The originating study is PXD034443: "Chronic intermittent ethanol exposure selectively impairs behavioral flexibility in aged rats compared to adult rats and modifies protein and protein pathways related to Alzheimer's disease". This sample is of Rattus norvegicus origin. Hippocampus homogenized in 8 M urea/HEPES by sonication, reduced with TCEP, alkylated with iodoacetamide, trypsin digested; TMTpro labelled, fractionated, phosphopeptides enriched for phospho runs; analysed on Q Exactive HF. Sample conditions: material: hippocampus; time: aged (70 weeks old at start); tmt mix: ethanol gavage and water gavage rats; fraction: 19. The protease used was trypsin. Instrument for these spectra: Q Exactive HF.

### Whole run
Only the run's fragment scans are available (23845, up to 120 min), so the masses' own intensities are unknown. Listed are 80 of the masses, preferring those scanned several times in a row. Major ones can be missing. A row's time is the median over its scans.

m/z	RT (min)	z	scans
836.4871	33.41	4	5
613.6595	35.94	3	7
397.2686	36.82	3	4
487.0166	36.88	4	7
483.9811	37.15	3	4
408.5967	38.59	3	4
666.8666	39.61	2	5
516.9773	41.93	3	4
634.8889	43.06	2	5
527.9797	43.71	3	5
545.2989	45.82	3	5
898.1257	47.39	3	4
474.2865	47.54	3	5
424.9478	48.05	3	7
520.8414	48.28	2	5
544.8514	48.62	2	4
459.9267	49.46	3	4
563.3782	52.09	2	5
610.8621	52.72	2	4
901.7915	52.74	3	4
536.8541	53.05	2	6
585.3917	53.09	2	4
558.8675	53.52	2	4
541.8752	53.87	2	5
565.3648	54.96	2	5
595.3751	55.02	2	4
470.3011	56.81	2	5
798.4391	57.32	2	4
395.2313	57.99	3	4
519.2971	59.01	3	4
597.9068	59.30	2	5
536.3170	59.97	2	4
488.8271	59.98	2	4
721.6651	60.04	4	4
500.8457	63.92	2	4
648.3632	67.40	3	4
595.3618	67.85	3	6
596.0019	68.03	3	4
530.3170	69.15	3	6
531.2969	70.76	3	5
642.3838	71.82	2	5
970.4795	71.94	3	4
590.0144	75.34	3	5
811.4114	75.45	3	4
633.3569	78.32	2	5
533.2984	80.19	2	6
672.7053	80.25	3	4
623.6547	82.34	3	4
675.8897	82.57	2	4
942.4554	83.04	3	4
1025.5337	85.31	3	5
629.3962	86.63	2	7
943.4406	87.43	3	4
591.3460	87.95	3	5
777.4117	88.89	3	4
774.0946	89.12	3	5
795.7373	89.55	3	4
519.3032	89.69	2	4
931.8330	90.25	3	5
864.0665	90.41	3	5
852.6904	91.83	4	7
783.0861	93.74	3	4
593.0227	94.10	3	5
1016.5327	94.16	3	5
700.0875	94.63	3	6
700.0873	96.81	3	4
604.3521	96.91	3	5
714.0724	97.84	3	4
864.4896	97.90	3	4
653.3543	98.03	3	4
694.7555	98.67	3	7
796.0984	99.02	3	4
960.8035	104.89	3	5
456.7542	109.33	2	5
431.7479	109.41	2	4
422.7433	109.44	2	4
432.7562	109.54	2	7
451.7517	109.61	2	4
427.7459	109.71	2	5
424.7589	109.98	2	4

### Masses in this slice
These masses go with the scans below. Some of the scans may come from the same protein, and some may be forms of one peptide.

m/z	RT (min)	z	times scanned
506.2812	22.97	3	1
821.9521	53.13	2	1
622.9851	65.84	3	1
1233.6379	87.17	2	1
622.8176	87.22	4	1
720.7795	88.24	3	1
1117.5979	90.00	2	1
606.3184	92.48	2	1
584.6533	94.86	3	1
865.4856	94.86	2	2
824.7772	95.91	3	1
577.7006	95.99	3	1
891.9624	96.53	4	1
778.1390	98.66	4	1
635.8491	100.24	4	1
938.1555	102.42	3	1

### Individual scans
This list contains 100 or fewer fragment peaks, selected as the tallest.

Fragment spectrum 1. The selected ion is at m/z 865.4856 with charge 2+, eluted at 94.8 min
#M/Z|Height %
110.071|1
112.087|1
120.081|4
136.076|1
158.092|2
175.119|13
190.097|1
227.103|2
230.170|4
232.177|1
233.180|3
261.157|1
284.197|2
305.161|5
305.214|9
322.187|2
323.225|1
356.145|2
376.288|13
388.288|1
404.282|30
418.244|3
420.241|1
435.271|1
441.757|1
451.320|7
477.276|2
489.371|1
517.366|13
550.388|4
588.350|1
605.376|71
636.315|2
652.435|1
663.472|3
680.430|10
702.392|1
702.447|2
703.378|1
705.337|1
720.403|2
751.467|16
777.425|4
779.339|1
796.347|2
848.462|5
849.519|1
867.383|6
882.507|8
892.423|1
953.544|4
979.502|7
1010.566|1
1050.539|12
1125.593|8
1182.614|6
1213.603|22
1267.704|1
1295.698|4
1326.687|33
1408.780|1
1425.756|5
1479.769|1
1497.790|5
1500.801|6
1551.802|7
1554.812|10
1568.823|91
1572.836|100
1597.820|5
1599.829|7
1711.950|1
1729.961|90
Top hit: [TMTpro]-VIYAMAGDGLLFR
Conf.: 99%
From: Solute carrier family 7, member 14 (Slc7a14, D3ZSU3)
Peak labels: imm. R-NH3 112.087 | imm. F 120.081 | imm. Y 136.076 | y1-NH3 158.092 | y1 175.119 | int(GLL) 284.197 | y2-NH3 305.161 | tag ion 305.214 | y2 322.187 | a1 376.288 | b1 404.282 | y3-NH3 418.244 | y3 435.271 | a2 489.371 | b2 517.366 | y5-NH3 588.350 | y5 605.376 | a3 652.435 | b3 680.430 | y6-H2O 702.392 | y6-NH3 703.378 | y6 720.403 | b4 751.467 | y7 777.425 | y8 848.462 | b5 882.507 | b6 953.544 | y9 979.502 | b7 1010.566 | y10 1050.539 | b8 1125.593 | b9 1182.614 | y11 1213.603 | a10 1267.704 | b10 1295.698 | y12 1326.687 | b11 1408.780 | p 1729.961

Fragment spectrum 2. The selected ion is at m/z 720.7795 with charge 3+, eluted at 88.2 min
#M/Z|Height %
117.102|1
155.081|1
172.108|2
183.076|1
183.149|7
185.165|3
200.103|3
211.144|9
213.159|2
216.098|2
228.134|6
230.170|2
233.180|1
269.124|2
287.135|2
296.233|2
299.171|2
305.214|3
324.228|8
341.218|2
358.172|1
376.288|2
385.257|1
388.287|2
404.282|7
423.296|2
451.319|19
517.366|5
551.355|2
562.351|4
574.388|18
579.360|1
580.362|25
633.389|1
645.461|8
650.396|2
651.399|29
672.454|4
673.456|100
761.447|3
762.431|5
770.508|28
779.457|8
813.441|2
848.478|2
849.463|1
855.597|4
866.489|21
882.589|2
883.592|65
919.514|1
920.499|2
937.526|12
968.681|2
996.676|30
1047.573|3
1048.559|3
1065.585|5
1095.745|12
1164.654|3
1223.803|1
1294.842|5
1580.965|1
Top hit: [TMTpro]-VLGVPIIVQASQAEK[TMTpro]
Conf.: 99%
From: RNA-binding protein 39 (Rbm39, Q5BJP4)
Peak labels: int(QA-CO) 172.108 | int(PI-CO) 183.149 | int(IV-CO) 185.165 | int(QA) 200.103 | int(PI) 211.144 | int(IV) 213.159 | int(SQ) 216.098 | int(VQ) 228.134 | int(QAS-H2O) 269.124 | int(QAS) 287.135 | int(VQA) 299.171 | tag ion 305.214 | int(PII) 324.228 | int(IVQ) 341.218 | int(ASQA) 358.172 | a1 376.288 | b1 404.282 | int(VPII) 423.296 | y1 451.319 | b2 517.366 | int(PIIVQ) 551.355 | y2-H2O 562.351 | b3 574.388 | y2 580.362 | y3-H2O 633.389 | a4 645.461 | y3 651.399 | b4 673.456 | y4-H2O 761.447 | y4-NH3 762.431 | b5 770.508 | y4 779.457 | y5-H2O 848.478 | y5-NH3 849.463 | a6 855.597 | y5 866.489 | b6 883.592 | y6-H2O 919.514 | y6-NH3 920.499 | y6 937.526 | a7 968.681 | b7 996.676 | y7-H2O 1047.573 | y7-NH3 1048.559 | y7 1065.585 | b8 1095.745 | y8 1164.654 | b9 1223.803 | b10 1294.842 | b13 1580.965

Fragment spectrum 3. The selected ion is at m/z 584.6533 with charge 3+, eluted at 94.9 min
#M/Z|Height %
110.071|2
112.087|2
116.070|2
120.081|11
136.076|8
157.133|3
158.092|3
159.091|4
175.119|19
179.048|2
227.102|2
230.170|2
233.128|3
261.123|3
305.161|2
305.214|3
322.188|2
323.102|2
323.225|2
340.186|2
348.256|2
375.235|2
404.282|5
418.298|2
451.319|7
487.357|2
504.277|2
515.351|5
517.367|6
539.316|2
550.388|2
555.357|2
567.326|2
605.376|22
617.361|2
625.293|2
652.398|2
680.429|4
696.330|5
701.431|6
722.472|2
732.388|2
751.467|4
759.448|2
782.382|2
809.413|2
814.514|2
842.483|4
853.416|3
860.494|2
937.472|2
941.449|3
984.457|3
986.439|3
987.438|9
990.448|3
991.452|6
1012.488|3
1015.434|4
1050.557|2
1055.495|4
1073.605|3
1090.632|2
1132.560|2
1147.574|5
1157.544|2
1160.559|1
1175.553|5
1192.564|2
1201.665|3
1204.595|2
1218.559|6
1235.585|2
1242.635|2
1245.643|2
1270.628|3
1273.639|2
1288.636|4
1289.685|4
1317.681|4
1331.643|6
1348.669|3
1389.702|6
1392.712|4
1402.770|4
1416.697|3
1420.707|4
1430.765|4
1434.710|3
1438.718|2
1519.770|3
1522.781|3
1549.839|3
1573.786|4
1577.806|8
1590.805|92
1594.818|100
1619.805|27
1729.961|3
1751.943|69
Relative to scan 1, the neutral mass is about 21.98 Da heavier. Recurring here: scan 1's b1, b2, b3, b4, y1, y2 and y5. Shifted by that mass: scan 1's b8 to 1147.574, b9 to 1204.595, b10 to 1317.681, b11 to 1430.765, y11 to 1235.585.
Top hit: [TMTpro]-VIYAMAGDGLLFR + a sodium ion in place of a proton (+21.982 Da) (site open)
Conf.: 90%
From: Solute carrier family 7, member 14 (Slc7a14, D3ZSU3)
Peak labels: imm. R-NH3 112.087 | imm. F 120.081 | imm. Y 136.076 | y1-NH3 158.092 | y1 175.119 | y2-NH3 305.161 | tag ion 305.214 | y2 322.188 | b1 404.282 | b2 517.367 | y5 605.376 | b3 680.429 | b4 751.467 | y7-NH3 782.382 | y8-NH3 853.416 | y9-NH3 984.457 | y10-NH3 1055.495 | b8 1147.574 | b9 1204.595 | y11-NH3 1218.559 | y11 1235.585 | a10 1289.685 | b10 1317.681 | y12-NH3 1331.643 | y12 1348.669 | a11 1402.770 | b11 1430.765 | p 1751.943

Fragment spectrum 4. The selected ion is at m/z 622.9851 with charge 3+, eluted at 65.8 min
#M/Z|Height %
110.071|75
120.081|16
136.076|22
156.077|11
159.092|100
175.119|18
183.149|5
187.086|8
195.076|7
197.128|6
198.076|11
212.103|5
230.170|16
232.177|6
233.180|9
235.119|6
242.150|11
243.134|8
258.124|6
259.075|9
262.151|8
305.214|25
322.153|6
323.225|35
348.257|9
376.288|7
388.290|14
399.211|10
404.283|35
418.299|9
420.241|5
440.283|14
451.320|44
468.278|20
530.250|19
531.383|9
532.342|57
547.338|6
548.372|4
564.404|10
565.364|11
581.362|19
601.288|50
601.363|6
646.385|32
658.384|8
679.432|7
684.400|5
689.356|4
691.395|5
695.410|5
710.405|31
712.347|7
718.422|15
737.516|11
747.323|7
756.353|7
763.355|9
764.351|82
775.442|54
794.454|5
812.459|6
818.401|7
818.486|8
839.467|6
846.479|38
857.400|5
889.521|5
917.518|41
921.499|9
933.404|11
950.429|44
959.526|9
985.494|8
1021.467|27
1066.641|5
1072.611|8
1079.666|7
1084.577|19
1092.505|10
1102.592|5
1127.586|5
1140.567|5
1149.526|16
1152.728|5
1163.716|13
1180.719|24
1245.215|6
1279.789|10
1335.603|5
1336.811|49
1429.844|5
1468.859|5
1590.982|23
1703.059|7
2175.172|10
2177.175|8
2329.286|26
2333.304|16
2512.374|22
Top hit: [TMTpro]-VQWGAAWYAMHSR
Conf.: 99%
From: Solute carrier family 7, member 14 (Slc7a14, D3ZSU3)
Peak labels: imm. H 110.071 | imm. Y 136.076 | imm. W 159.092 | y1 175.119 | int(AW) 258.124 | y2 262.151 | tag ion 305.214 | a1 376.288 | y3 399.211 | b1 404.283 | y4 530.250 | b2 532.342 | y5 601.288 | b3 718.422 | y6-NH3 747.323 | y6 764.351 | b4 775.442 | a5 818.486 | b5 846.479 | a6 889.521 | b6 917.518 | y7-NH3 933.404 | y7 950.429 | y8 1021.467 | y9 1092.505 | y10 1149.526 | y11 1335.603

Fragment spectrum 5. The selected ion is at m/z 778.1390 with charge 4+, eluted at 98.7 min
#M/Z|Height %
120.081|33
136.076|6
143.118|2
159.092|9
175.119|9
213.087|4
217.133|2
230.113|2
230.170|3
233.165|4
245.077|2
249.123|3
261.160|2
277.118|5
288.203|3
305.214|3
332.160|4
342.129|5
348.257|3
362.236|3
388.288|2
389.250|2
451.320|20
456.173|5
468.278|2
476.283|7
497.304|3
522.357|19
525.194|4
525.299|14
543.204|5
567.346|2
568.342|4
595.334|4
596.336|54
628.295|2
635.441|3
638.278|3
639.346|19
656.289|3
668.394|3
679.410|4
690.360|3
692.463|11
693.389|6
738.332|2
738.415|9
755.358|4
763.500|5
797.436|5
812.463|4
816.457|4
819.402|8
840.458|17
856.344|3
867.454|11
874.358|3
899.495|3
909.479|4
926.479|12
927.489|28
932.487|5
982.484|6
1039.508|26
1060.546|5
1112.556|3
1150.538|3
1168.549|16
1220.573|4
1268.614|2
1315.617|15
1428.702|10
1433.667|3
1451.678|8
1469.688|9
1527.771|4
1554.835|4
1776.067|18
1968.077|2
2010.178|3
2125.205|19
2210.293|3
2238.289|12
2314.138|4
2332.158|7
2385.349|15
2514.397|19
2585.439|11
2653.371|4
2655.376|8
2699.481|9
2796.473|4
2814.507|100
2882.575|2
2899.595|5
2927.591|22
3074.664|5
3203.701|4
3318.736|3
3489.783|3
Top hit: [TMTpro]-GYAPFSPDENSLVLFEGDEVYSTIR
Conf.: 99%
From: Semaphorin-7A (Sema7a, A6J4Y5)
Peak labels: imm. F 120.081 | imm. Y 136.076 | y1 175.119 | y2 288.203 | tag ion 305.214 | int(YAP) 332.160 | int(PDE) 342.129 | b1 362.236 | y3 389.250 | int(PDEN) 456.173 | y4 476.283 | a2 497.304 | b2 525.299 | int(PDENS) 543.204 | a3 568.342 | b3 596.336 | y5 639.346 | int(PDENSL) 656.289 | b4 693.389 | y6 738.415 | a5 812.463 | b5 840.458 | y7 867.454 | a6 899.495 | b6-H2O 909.479 | b6 927.489 | y8 982.484 | y9 1039.508 | y10-H2O 1150.538 | y10 1168.549 | b9 1268.614 | y11 1315.617 | y12 1428.702 | b11-H2O 1451.678 | b11 1469.688 | y13 1527.771

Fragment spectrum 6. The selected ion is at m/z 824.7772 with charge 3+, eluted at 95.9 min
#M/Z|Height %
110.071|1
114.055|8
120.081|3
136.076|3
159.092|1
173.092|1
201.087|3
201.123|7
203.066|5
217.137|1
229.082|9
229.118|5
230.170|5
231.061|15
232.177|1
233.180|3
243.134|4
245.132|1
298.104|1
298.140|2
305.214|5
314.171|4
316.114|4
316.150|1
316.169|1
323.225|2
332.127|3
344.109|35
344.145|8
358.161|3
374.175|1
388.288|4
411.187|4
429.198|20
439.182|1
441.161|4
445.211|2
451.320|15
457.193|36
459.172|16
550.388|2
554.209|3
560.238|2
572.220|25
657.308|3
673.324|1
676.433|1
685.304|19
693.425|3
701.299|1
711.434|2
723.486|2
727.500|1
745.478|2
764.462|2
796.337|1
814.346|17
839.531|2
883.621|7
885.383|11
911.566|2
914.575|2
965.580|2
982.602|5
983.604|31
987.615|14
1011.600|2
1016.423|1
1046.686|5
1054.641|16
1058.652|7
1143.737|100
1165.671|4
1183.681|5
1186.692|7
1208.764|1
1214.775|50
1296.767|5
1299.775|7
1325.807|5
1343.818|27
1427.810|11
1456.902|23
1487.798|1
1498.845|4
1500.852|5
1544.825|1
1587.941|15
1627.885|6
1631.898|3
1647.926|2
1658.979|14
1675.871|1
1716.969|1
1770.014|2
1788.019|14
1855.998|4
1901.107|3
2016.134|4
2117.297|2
Top hit: [Acetyl]-ADDIDIEAMLEAPYK[TMTpro]K[TMTpro]
Conf.: 99%
From: RNA-binding protein 39 (Rbm39, Q5BJP4)
Peak labels: b1 114.055 | imm. Y 136.076 | a2 201.087 | int(DI-CO) 201.123 | int(DD-CO) 203.066 | int(ML-CO) 217.137 | b2 229.082 | int(DI) 229.118 | int(DD) 231.061 | int(IE) 243.134 | int(ML) 245.132 | int(EAP) 298.140 | tag ion 305.214 | int(IEA) 314.171 | a3 316.114 | int(AML) 316.169 | int(EAM) 332.127 | b3 344.109 | int(DDI) 344.145 | int(DIE) 358.161 | int(MLE) 374.175 | a4 429.198 | b4-H2O 439.182 | int(IEAM) 445.211 | y1 451.320 | b4 457.193 | int(DDID) 459.172 | b5-H2O 554.209 | b5 572.220 | a6 657.308 | b6 685.304 | int(PYK[TMTpro]) 693.425 | int(APYK[TMTpro]) 764.462 | b7-H2O 796.337 | b7 814.346 | y2 883.621 | b8 885.383 | b9 1016.423 | y3 1046.686 | y4 1143.737 | y5 1214.775 | y6-H2O 1325.807 | y6 1343.818 | y7 1456.902 | y8 1587.941 | y9 1658.979 | y10-H2O 1770.014 | y10 1788.019 | y11 1901.107 | y12 2016.134

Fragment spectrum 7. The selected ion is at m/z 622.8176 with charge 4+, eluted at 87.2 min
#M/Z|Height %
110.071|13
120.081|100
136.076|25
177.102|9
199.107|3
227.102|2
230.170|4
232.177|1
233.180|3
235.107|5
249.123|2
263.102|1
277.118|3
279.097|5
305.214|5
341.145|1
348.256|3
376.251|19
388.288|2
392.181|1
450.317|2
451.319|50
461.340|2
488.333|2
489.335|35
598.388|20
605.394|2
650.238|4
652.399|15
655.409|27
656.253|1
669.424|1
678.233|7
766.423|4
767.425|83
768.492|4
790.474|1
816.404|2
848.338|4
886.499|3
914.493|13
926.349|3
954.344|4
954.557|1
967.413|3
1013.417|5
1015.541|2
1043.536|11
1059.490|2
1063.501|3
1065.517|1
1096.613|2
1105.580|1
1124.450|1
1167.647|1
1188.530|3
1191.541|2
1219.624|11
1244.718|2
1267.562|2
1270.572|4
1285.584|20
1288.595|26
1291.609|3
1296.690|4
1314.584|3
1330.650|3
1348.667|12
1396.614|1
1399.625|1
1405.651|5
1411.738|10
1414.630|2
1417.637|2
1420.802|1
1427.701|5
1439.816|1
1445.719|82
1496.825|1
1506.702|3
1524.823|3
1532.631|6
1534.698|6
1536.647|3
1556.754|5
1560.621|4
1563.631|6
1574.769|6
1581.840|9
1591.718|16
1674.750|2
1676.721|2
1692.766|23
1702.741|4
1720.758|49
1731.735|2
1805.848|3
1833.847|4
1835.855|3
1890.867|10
Top hit: [TMTpro]-ALYDFEPENEGELGFK[TMTpro], carrying a sodium ion in place of a proton (+21.982 Da) at an undetermined site
Conf.: 90%
From: Endophilin-A1 (Sh3gl2, O35179)
Peak labels: imm. F 120.081 | imm. Y 136.076 | int(EP-CO) 199.107 | int(EP) 227.102 | int(DF-CO) 235.107 | int(FE-CO) 249.123 | int(DF) 263.102 | int(FE) 277.118 | int(YD) 279.097 | tag ion 305.214 | a1 348.256 | b1 376.251 | int(LYD) 392.181 | y1 451.319 | a2 461.340 | b2 489.335 | y2 598.388 | b3 652.399 | y3 655.409 | int(PE[Cation:Na]NEGE) 678.233 | b4 767.425 | y4 768.492 | a5 886.499 | b5 914.493 | y6 954.557 | a6 1015.541 | b6 1043.536 | b8 1291.609 | y9-H2O 1330.650 | y9 1348.667 | b9 1405.651 | y10-H2O 1427.701 | y10 1445.719 | a10 1506.702 | b10 1534.698 | y11-H2O 1556.754 | y11 1574.769 | b11 1591.718 | a12 1692.766 | b12-H2O 1702.741 | b12 1720.758 | a13 1805.848 | b13 1833.847 | b14 1890.867

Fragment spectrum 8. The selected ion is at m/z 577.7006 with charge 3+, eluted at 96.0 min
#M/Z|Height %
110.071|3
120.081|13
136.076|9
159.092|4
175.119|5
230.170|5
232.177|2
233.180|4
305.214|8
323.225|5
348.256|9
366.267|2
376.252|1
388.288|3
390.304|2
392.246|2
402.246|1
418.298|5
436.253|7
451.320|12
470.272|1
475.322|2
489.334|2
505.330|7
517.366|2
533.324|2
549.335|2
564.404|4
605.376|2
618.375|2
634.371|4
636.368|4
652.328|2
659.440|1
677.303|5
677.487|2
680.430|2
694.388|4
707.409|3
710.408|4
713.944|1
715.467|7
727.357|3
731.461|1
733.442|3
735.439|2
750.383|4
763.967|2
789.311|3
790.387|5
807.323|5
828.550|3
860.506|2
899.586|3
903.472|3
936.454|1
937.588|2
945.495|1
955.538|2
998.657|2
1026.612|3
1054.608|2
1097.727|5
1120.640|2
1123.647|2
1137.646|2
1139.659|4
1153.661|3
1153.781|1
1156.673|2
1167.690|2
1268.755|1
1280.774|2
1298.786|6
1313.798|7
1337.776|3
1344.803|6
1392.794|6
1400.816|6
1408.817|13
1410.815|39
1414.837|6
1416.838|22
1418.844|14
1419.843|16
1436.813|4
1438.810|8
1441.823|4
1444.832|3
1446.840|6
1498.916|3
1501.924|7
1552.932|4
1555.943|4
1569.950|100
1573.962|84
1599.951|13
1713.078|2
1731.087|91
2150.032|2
Top hit: none found

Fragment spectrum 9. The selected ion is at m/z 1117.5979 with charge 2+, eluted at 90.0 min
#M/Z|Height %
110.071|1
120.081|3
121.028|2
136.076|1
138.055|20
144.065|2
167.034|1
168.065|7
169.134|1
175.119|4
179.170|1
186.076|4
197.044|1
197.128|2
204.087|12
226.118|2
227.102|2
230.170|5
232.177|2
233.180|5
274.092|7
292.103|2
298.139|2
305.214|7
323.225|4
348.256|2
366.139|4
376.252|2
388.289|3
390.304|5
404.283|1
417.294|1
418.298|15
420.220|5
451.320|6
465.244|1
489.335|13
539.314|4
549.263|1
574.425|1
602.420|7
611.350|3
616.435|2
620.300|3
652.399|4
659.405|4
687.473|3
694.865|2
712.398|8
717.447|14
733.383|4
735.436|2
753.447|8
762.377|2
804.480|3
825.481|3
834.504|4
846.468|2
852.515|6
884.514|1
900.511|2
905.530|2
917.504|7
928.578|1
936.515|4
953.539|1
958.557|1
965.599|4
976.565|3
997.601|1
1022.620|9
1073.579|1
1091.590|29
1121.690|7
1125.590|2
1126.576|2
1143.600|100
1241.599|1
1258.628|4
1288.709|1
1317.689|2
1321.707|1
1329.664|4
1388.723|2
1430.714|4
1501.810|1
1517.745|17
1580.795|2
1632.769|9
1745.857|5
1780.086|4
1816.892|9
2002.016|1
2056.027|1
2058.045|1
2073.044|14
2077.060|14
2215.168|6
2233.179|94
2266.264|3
Top hit: [TMTpro]-LAIDSTADPEAILAEASSR
Conf.: 99%
From: Probable proton-coupled zinc antiporter SLC30A3 (Slc30a3, Q6QIX3)
Peak labels: y1 175.119 | int(PE) 227.102 | int(PEA) 298.139 | tag ion 305.214 | a1 390.304 | b1 418.298 | y4 420.220 | b2 489.335 | y5 549.263 | a3 574.425 | b3 602.420 | y6 620.300 | b4 717.447 | y7 733.383 | b5 804.480 | y8 846.468 | b6 905.530 | y9 917.504 | b7-H2O 958.557 | b7 976.565 | b8-H2O 1073.579 | b8 1091.590 | y11-H2O 1125.590 | y11-NH3 1126.576 | y11 1143.600 | y12-NH3 1241.599 | y12 1258.628 | b10 1317.689 | y13 1329.664 | b11 1388.723 | y14 1430.714 | b12 1501.810 | y15 1517.745 | y16 1632.769 | y17 1745.857 | y18 1816.892

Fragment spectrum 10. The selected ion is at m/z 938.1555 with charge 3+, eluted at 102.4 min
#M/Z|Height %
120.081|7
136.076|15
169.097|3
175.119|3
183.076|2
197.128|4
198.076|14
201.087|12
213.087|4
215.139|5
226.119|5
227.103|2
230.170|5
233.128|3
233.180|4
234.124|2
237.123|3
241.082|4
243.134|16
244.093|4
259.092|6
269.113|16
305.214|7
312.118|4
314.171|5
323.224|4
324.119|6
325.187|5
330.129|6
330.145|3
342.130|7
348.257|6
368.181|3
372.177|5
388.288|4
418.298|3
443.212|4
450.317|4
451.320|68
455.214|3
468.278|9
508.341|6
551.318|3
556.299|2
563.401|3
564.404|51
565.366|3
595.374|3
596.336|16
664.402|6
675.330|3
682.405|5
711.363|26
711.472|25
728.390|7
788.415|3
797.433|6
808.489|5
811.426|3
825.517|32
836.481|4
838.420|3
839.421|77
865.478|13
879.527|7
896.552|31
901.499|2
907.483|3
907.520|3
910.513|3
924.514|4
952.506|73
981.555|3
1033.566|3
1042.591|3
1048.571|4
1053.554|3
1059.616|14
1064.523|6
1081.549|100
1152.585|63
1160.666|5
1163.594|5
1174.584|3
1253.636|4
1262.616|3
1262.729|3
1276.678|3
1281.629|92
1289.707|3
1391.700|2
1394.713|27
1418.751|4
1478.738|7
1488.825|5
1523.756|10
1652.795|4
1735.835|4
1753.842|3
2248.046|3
Top hit: [TMTpro]-YQDQLEAEIEETYANFIK[TMTpro]
Conf.: 99%
From: Atlastin GTPase 2 (Atl2, A0ABK0L7Q4)
Peak labels: imm. F 120.081 | imm. Y 136.076 | int(EA-H2O) 183.076 | int(EA) 201.087 | int(LE-CO) 215.139 | int(EE-H2O) 241.082 | int(LE) 243.134 | int(QD) 244.093 | int(EE) 259.092 | tag ion 305.214 | int(EAE-H2O) 312.118 | int(LEA) 314.171 | int(EAE) 330.129 | int(EIE) 372.177 | int(LEAE) 443.212 | y1 451.320 | b1 468.278 | y2 564.404 | b2 596.336 | b3 711.363 | y3 711.472 | y4-NH3 808.489 | a4 811.426 | y4 825.517 | b4 839.421 | y5-NH3 879.527 | y5 896.552 | a5 924.514 | b5 952.506 | y6-NH3 1042.591 | a6 1053.554 | y6 1059.616 | b6-NH3 1064.523 | b6 1081.549 | b7 1152.585 | y7 1160.666 | a8 1253.636 | b8 1281.629 | y8 1289.707 | b9 1394.713 | y9 1418.751 | b10 1523.756 | b11 1652.795 | b12-H2O 1735.835 | b12 1753.842

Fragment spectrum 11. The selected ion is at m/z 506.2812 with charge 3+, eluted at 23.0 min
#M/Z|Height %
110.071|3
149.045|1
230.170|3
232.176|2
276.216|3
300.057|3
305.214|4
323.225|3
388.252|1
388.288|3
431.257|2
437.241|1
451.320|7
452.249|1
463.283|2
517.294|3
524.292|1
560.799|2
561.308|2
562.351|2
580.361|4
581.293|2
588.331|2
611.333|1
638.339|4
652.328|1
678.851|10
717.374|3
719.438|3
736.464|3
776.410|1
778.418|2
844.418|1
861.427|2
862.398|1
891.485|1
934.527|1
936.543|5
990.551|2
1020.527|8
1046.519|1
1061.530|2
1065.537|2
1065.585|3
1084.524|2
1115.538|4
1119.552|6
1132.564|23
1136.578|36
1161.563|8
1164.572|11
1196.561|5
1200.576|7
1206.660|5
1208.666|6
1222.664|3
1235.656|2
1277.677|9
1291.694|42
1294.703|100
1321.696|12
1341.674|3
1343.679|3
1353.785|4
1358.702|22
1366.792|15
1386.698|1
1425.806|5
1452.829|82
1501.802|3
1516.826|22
Top hit: [TMTpro]-M[Oxidation]EAEREK[TMTpro]
Conf.: 90%
From: Complexin-2 (Cplx2, P84087)
Peak labels: tag ion 305.214 | y1 451.320 | b1 452.249 | b2-CH4SO 517.294 | y6-H2O 2+ 524.292 | y2-H2O 562.351 | y2 580.361 | b2 581.293 | b3-CH4SO 588.331 | b3 652.328 | b4-CH4SO 717.374 | y3-NH3 719.438 | y3 736.464 | y5 936.543 | y6 1065.585 | p 1516.826

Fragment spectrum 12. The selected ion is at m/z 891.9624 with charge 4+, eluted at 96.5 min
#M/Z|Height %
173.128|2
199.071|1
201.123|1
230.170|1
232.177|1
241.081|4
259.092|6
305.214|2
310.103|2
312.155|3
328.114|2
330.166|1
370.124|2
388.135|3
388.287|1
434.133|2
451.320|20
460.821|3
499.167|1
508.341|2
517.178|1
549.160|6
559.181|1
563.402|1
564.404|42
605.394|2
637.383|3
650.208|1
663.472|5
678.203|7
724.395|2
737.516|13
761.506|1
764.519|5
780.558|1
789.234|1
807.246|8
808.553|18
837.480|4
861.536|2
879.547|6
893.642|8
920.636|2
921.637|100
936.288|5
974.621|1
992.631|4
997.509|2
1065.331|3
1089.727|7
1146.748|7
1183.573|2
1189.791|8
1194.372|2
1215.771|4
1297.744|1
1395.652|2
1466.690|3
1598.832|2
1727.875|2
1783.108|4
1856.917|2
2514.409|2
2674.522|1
Top hit: [TMTpro]-K[TMTpro]AIPAGC[Trioxidation]GDEEEEEEESILDTVLK[TMTpro]
Conf.: 90%
From: Complexin-2 (Cplx2, P84087)
Peak labels: int(SI-CO) 173.128 | int(SI) 201.123 | int(EE-H2O) 241.081 | int(EE) 259.092 | tag ion 305.214 | int(ESI-H2O) 312.155 | int(ESI) 330.166 | int(EEE-H2O) 370.124 | int(EEE) 388.135 | int(PAGC[Trioxidation]G) 434.133 | y1 451.320 | int(EEEE) 517.178 | int(PAGC[Trioxidation]GD) 549.160 | y2 564.404 | y3 663.472 | b1 737.516 | y4 764.519 | a2 780.558 | b2 808.553 | y5-H2O 861.536 | y5 879.547 | a3 893.642 | b3 921.637 | y6-H2O 974.621 | y6 992.631 | b5 1089.727 | b6 1146.748 | b7 1297.744 | b10 1598.832 | b11 1727.875 | b12 1856.917

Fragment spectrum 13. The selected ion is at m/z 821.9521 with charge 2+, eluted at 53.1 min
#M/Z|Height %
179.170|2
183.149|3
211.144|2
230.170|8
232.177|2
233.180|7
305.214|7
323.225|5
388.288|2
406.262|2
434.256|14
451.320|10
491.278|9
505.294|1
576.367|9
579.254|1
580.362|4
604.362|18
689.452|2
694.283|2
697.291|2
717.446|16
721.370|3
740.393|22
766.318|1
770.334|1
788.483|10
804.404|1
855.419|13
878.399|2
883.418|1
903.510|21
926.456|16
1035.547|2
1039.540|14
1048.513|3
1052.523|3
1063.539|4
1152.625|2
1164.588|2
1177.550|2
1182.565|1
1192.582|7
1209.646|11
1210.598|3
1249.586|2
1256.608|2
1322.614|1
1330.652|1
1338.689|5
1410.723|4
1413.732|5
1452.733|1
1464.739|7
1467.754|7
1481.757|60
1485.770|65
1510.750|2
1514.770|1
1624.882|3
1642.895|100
Top hit: [TMTpro]-EGILADC[Carbamidomethyl]EK[TMTpro]
Conf.: 99%
From: Solute carrier family 7, member 14 (Slc7a14, D3ZSU3)
Peak labels: tag ion 305.214 | a1 406.262 | b1 434.256 | y1 451.320 | b2 491.278 | a3 576.367 | y2 580.362 | b3 604.362 | a4 689.452 | b4 717.446 | y3 740.393 | b5 788.483 | y4 855.419 | b6 903.510 | y5 926.456 | a7 1035.547 | y6 1039.540 | b7 1063.539 | y7 1152.625 | a8 1164.588 | b8 1192.582 | y8 1209.646 | p 1642.895

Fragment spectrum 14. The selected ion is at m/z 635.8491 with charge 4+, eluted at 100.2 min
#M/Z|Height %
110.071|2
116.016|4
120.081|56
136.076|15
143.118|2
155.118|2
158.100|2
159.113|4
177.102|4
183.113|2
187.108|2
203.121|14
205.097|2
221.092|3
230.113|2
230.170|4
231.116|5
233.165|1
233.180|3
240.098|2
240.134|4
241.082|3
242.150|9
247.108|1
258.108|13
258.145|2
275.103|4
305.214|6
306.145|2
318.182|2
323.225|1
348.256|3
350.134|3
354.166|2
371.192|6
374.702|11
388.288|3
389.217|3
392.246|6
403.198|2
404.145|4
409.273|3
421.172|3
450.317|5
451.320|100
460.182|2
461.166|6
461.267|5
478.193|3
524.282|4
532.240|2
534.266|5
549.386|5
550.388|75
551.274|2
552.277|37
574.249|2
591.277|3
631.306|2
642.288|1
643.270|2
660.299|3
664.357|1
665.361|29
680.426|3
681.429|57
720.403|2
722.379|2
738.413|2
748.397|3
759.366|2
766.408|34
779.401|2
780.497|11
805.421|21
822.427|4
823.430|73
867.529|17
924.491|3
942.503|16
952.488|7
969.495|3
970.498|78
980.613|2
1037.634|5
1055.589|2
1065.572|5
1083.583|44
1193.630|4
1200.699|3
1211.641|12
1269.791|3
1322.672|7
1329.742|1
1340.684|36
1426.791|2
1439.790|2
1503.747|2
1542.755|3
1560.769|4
Top hit: [TMTpro]-SC[Carbamidomethyl]LTGFLQEYGLSVMVK[TMTpro]
Conf.: 99%
From: NEDD8-activating enzyme E1 regulatory subunit (Nae1, Q9Z1A5)
Peak labels: imm. F 120.081 | imm. Y 136.076 | int(SV-CO) 159.113 | int(GF-CO) 177.102 | int(SV) 187.108 | int(VM-CO) 203.121 | int(GF) 205.097 | int(YG) 221.092 | int(QE-CO) 230.113 | int(VM) 231.116 | int(QE-H2O) 240.098 | int(GLS-H2O) 240.134 | int(LQ) 242.150 | int(QE) 258.108 | int(GLS) 258.145 | tag ion 305.214 | int(TGF) 306.145 | int(GFL) 318.182 | int(EYG) 350.134 | int(LQE) 371.192 | int(FLQ) 389.217 | b1 392.246 | int(QEY) 421.172 | y1 451.320 | int(QEYG) 478.193 | a2 524.282 | b2-H2O 534.266 | y2 550.388 | b2 552.277 | b3 665.361 | y3 681.429 | y10-H2O 2+ 720.403 | a4 738.413 | b4-H2O 748.397 | b4 766.408 | y4 780.497 | b5-H2O 805.421 | b5 823.430 | y5 867.529 | a6 942.503 | b6-H2O 952.488 | b6 970.498 | y6 980.613 | y7 1037.634 | a7 1055.589 | b7-H2O 1065.572 | b7 1083.583 | b8-H2O 1193.630 | y8 1200.699 | b8 1211.641 | b9-H2O 1322.672 | y9 1329.742 | b9 1340.684 | y10-H2O 1439.790 | b10 1503.747 | b11-H2O 1542.755 | b11 1560.769

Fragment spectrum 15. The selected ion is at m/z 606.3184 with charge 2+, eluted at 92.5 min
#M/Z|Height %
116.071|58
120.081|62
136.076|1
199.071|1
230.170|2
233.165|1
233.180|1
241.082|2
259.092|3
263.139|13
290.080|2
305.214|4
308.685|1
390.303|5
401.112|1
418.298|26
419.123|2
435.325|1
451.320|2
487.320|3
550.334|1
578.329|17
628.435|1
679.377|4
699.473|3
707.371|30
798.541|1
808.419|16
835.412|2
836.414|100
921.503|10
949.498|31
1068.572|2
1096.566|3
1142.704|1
Top hit: [TMTpro]-IC[Carbamidomethyl]EELFP
Conf.: 99%
From: Phosphomannomutase (Pmm2, B5DF46)
Peak labels: y1 116.071 | imm. F 120.081 | int(EE-H2O) 241.082 | int(EE) 259.092 | y2 263.139 | int(C[Carbamidomethyl]E) 290.080 | tag ion 305.214 | a1 390.303 | int(C[Carbamidomethyl]EE-H2O) 401.112 | b1 418.298 | int(C[Carbamidomethyl]EE) 419.123 | a2 550.334 | b2 578.329 | a3 679.377 | b3 707.371 | a4 808.419 | b4 836.414 | a5 921.503 | b5 949.498 | a6 1068.572 | b6 1096.566

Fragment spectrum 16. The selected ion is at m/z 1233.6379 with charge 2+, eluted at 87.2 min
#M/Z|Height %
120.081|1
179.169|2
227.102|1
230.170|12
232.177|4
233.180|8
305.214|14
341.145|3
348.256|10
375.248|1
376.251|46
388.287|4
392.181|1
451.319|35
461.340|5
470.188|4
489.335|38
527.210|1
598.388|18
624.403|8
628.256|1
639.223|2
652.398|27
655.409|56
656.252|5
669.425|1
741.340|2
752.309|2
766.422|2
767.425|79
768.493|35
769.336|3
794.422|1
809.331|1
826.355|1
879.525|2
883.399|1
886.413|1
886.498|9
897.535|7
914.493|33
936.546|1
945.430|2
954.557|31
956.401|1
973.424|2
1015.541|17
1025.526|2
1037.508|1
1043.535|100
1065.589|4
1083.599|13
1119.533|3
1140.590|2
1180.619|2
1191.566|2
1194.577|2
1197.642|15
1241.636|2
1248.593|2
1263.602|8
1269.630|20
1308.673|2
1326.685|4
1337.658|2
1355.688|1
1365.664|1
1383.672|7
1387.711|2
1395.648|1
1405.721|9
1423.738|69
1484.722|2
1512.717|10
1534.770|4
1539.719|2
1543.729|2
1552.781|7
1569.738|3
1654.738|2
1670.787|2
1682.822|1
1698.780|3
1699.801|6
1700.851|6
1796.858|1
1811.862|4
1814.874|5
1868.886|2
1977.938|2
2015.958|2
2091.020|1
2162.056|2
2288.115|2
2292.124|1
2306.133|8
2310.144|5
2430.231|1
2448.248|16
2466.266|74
Against scan 7, this peptide measures about 21.98 Da lighter. Shared peaks include scan 7's b4, b5, b6, y1, y2, y3, y4 and y6. Shifted by that mass: scan 7's b8 to 1269.630, b9 to 1383.672, b10 to 1512.717, b11 to 1569.738, b12 to 1698.780.
Top hit: [TMTpro]-ALYDFEPENEGELGFK[TMTpro]
Conf.: 99%
From: Endophilin-A1 (Sh3gl2, O35179)
Peak labels: imm. F 120.081 | int(EP) 227.102 | tag ion 305.214 | int(PEN) 341.145 | a1 348.256 | b1 376.251 | int(LYD) 392.181 | y1 451.319 | a2 461.340 | int(EPEN) 470.188 | b2 489.335 | int(PENEG) 527.210 | y2 598.388 | a3 624.403 | b3 652.398 | y3 655.409 | int(PENEGE) 656.252 | b4 767.425 | y4 768.493 | y5-H2O 879.525 | a5 886.498 | y5 897.535 | b5 914.493 | y6-H2O 936.546 | y6 954.557 | a6 1015.541 | b6-H2O 1025.526 | y15-NH3 2+ 1037.508 | b6 1043.535 | y7-H2O 1065.589 | y7 1083.599 | b7 1140.590 | y8-NH3 1180.619 | y8 1197.642 | a8 1241.636 | b8 1269.630 | y9-H2O 1308.673 | y9 1326.685 | b9-H2O 1365.664 | b9 1383.672 | y10-H2O 1405.721 | y10 1423.738 | a10 1484.722 | b10 1512.717 | y11-H2O 1534.770 | y11 1552.781 | b11 1569.738 | a12 1670.787 | y12-NH3 1682.822 | b12 1698.780 | y13-H2O 1796.858 | b13 1811.862 | y13 1814.874 | b14 1868.886 | y14 1977.938 | b15 2015.958 | y15 2091.020 | p 2466.266

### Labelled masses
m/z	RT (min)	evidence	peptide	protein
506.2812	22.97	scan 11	[TMTpro]-M[Oxidation]EAEREK[TMTpro]	Cplx2
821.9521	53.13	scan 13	[TMTpro]-EGILADC[Carbamidomethyl]EK[TMTpro]	Slc7a14
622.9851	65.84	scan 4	[TMTpro]-VQWGAAWYAMHSR	Slc7a14
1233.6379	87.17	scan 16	[TMTpro]-ALYDFEPENEGELGFK[TMTpro]	Sh3gl2
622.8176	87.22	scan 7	[TMTpro]-ALYDFEPENEGELGFK[TMTpro] + a sodium ion in place of a proton (+21.982 Da) (site open)	Sh3gl2
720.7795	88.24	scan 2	[TMTpro]-VLGVPIIVQASQAEK[TMTpro]	Rbm39
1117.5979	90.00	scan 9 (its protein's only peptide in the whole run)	[TMTpro]-LAIDSTADPEAILAEASSR	Slc30a3 (rests on one peptide)
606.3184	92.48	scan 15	[TMTpro]-IC[Carbamidomethyl]EELFP	Pmm2
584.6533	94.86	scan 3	[TMTpro]-VIYAMAGDGLLFR + a sodium ion in place of a proton (+21.982 Da) (site open)	Slc7a14
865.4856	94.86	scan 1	[TMTpro]-VIYAMAGDGLLFR	Slc7a14
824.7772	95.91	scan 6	[Acetyl]-ADDIDIEAMLEAPYK[TMTpro]K[TMTpro]	Rbm39
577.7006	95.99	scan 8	no label	-
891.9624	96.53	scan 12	[TMTpro]-K[TMTpro]AIPAGC[Trioxidation]GDEEEEEEESILDTVLK[TMTpro]	Cplx2
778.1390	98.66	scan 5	[TMTpro]-GYAPFSPDENSLVLFEGDEVYSTIR	Sema7a
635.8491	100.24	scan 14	[TMTpro]-SC[Carbamidomethyl]LTGFLQEYGLSVMVK[TMTpro]	Nae1
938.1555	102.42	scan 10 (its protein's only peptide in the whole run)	[TMTpro]-YQDQLEAEIEETYANFIK[TMTpro]	Atl2 (rests on one peptide)

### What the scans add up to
- Scans 1, 3, 4 and 13: 3 peptides of Solute carrier family 7, member 14 (Slc7a14, D3ZSU3). These scans cover residues 13-25, 360-372 and 453-461 of its 771 residues.
- Scans 2 and 6: 2 peptides of RNA-binding protein 39 (Rbm39, Q5BJP4). These scans cover residues 2-17 and 218-232 of its 524 residues.
- Scans 11 and 12: 2 peptides of Complexin-2 (Cplx2, P84087). These scans cover residues 55-61 and 99-122 of its 134 residues.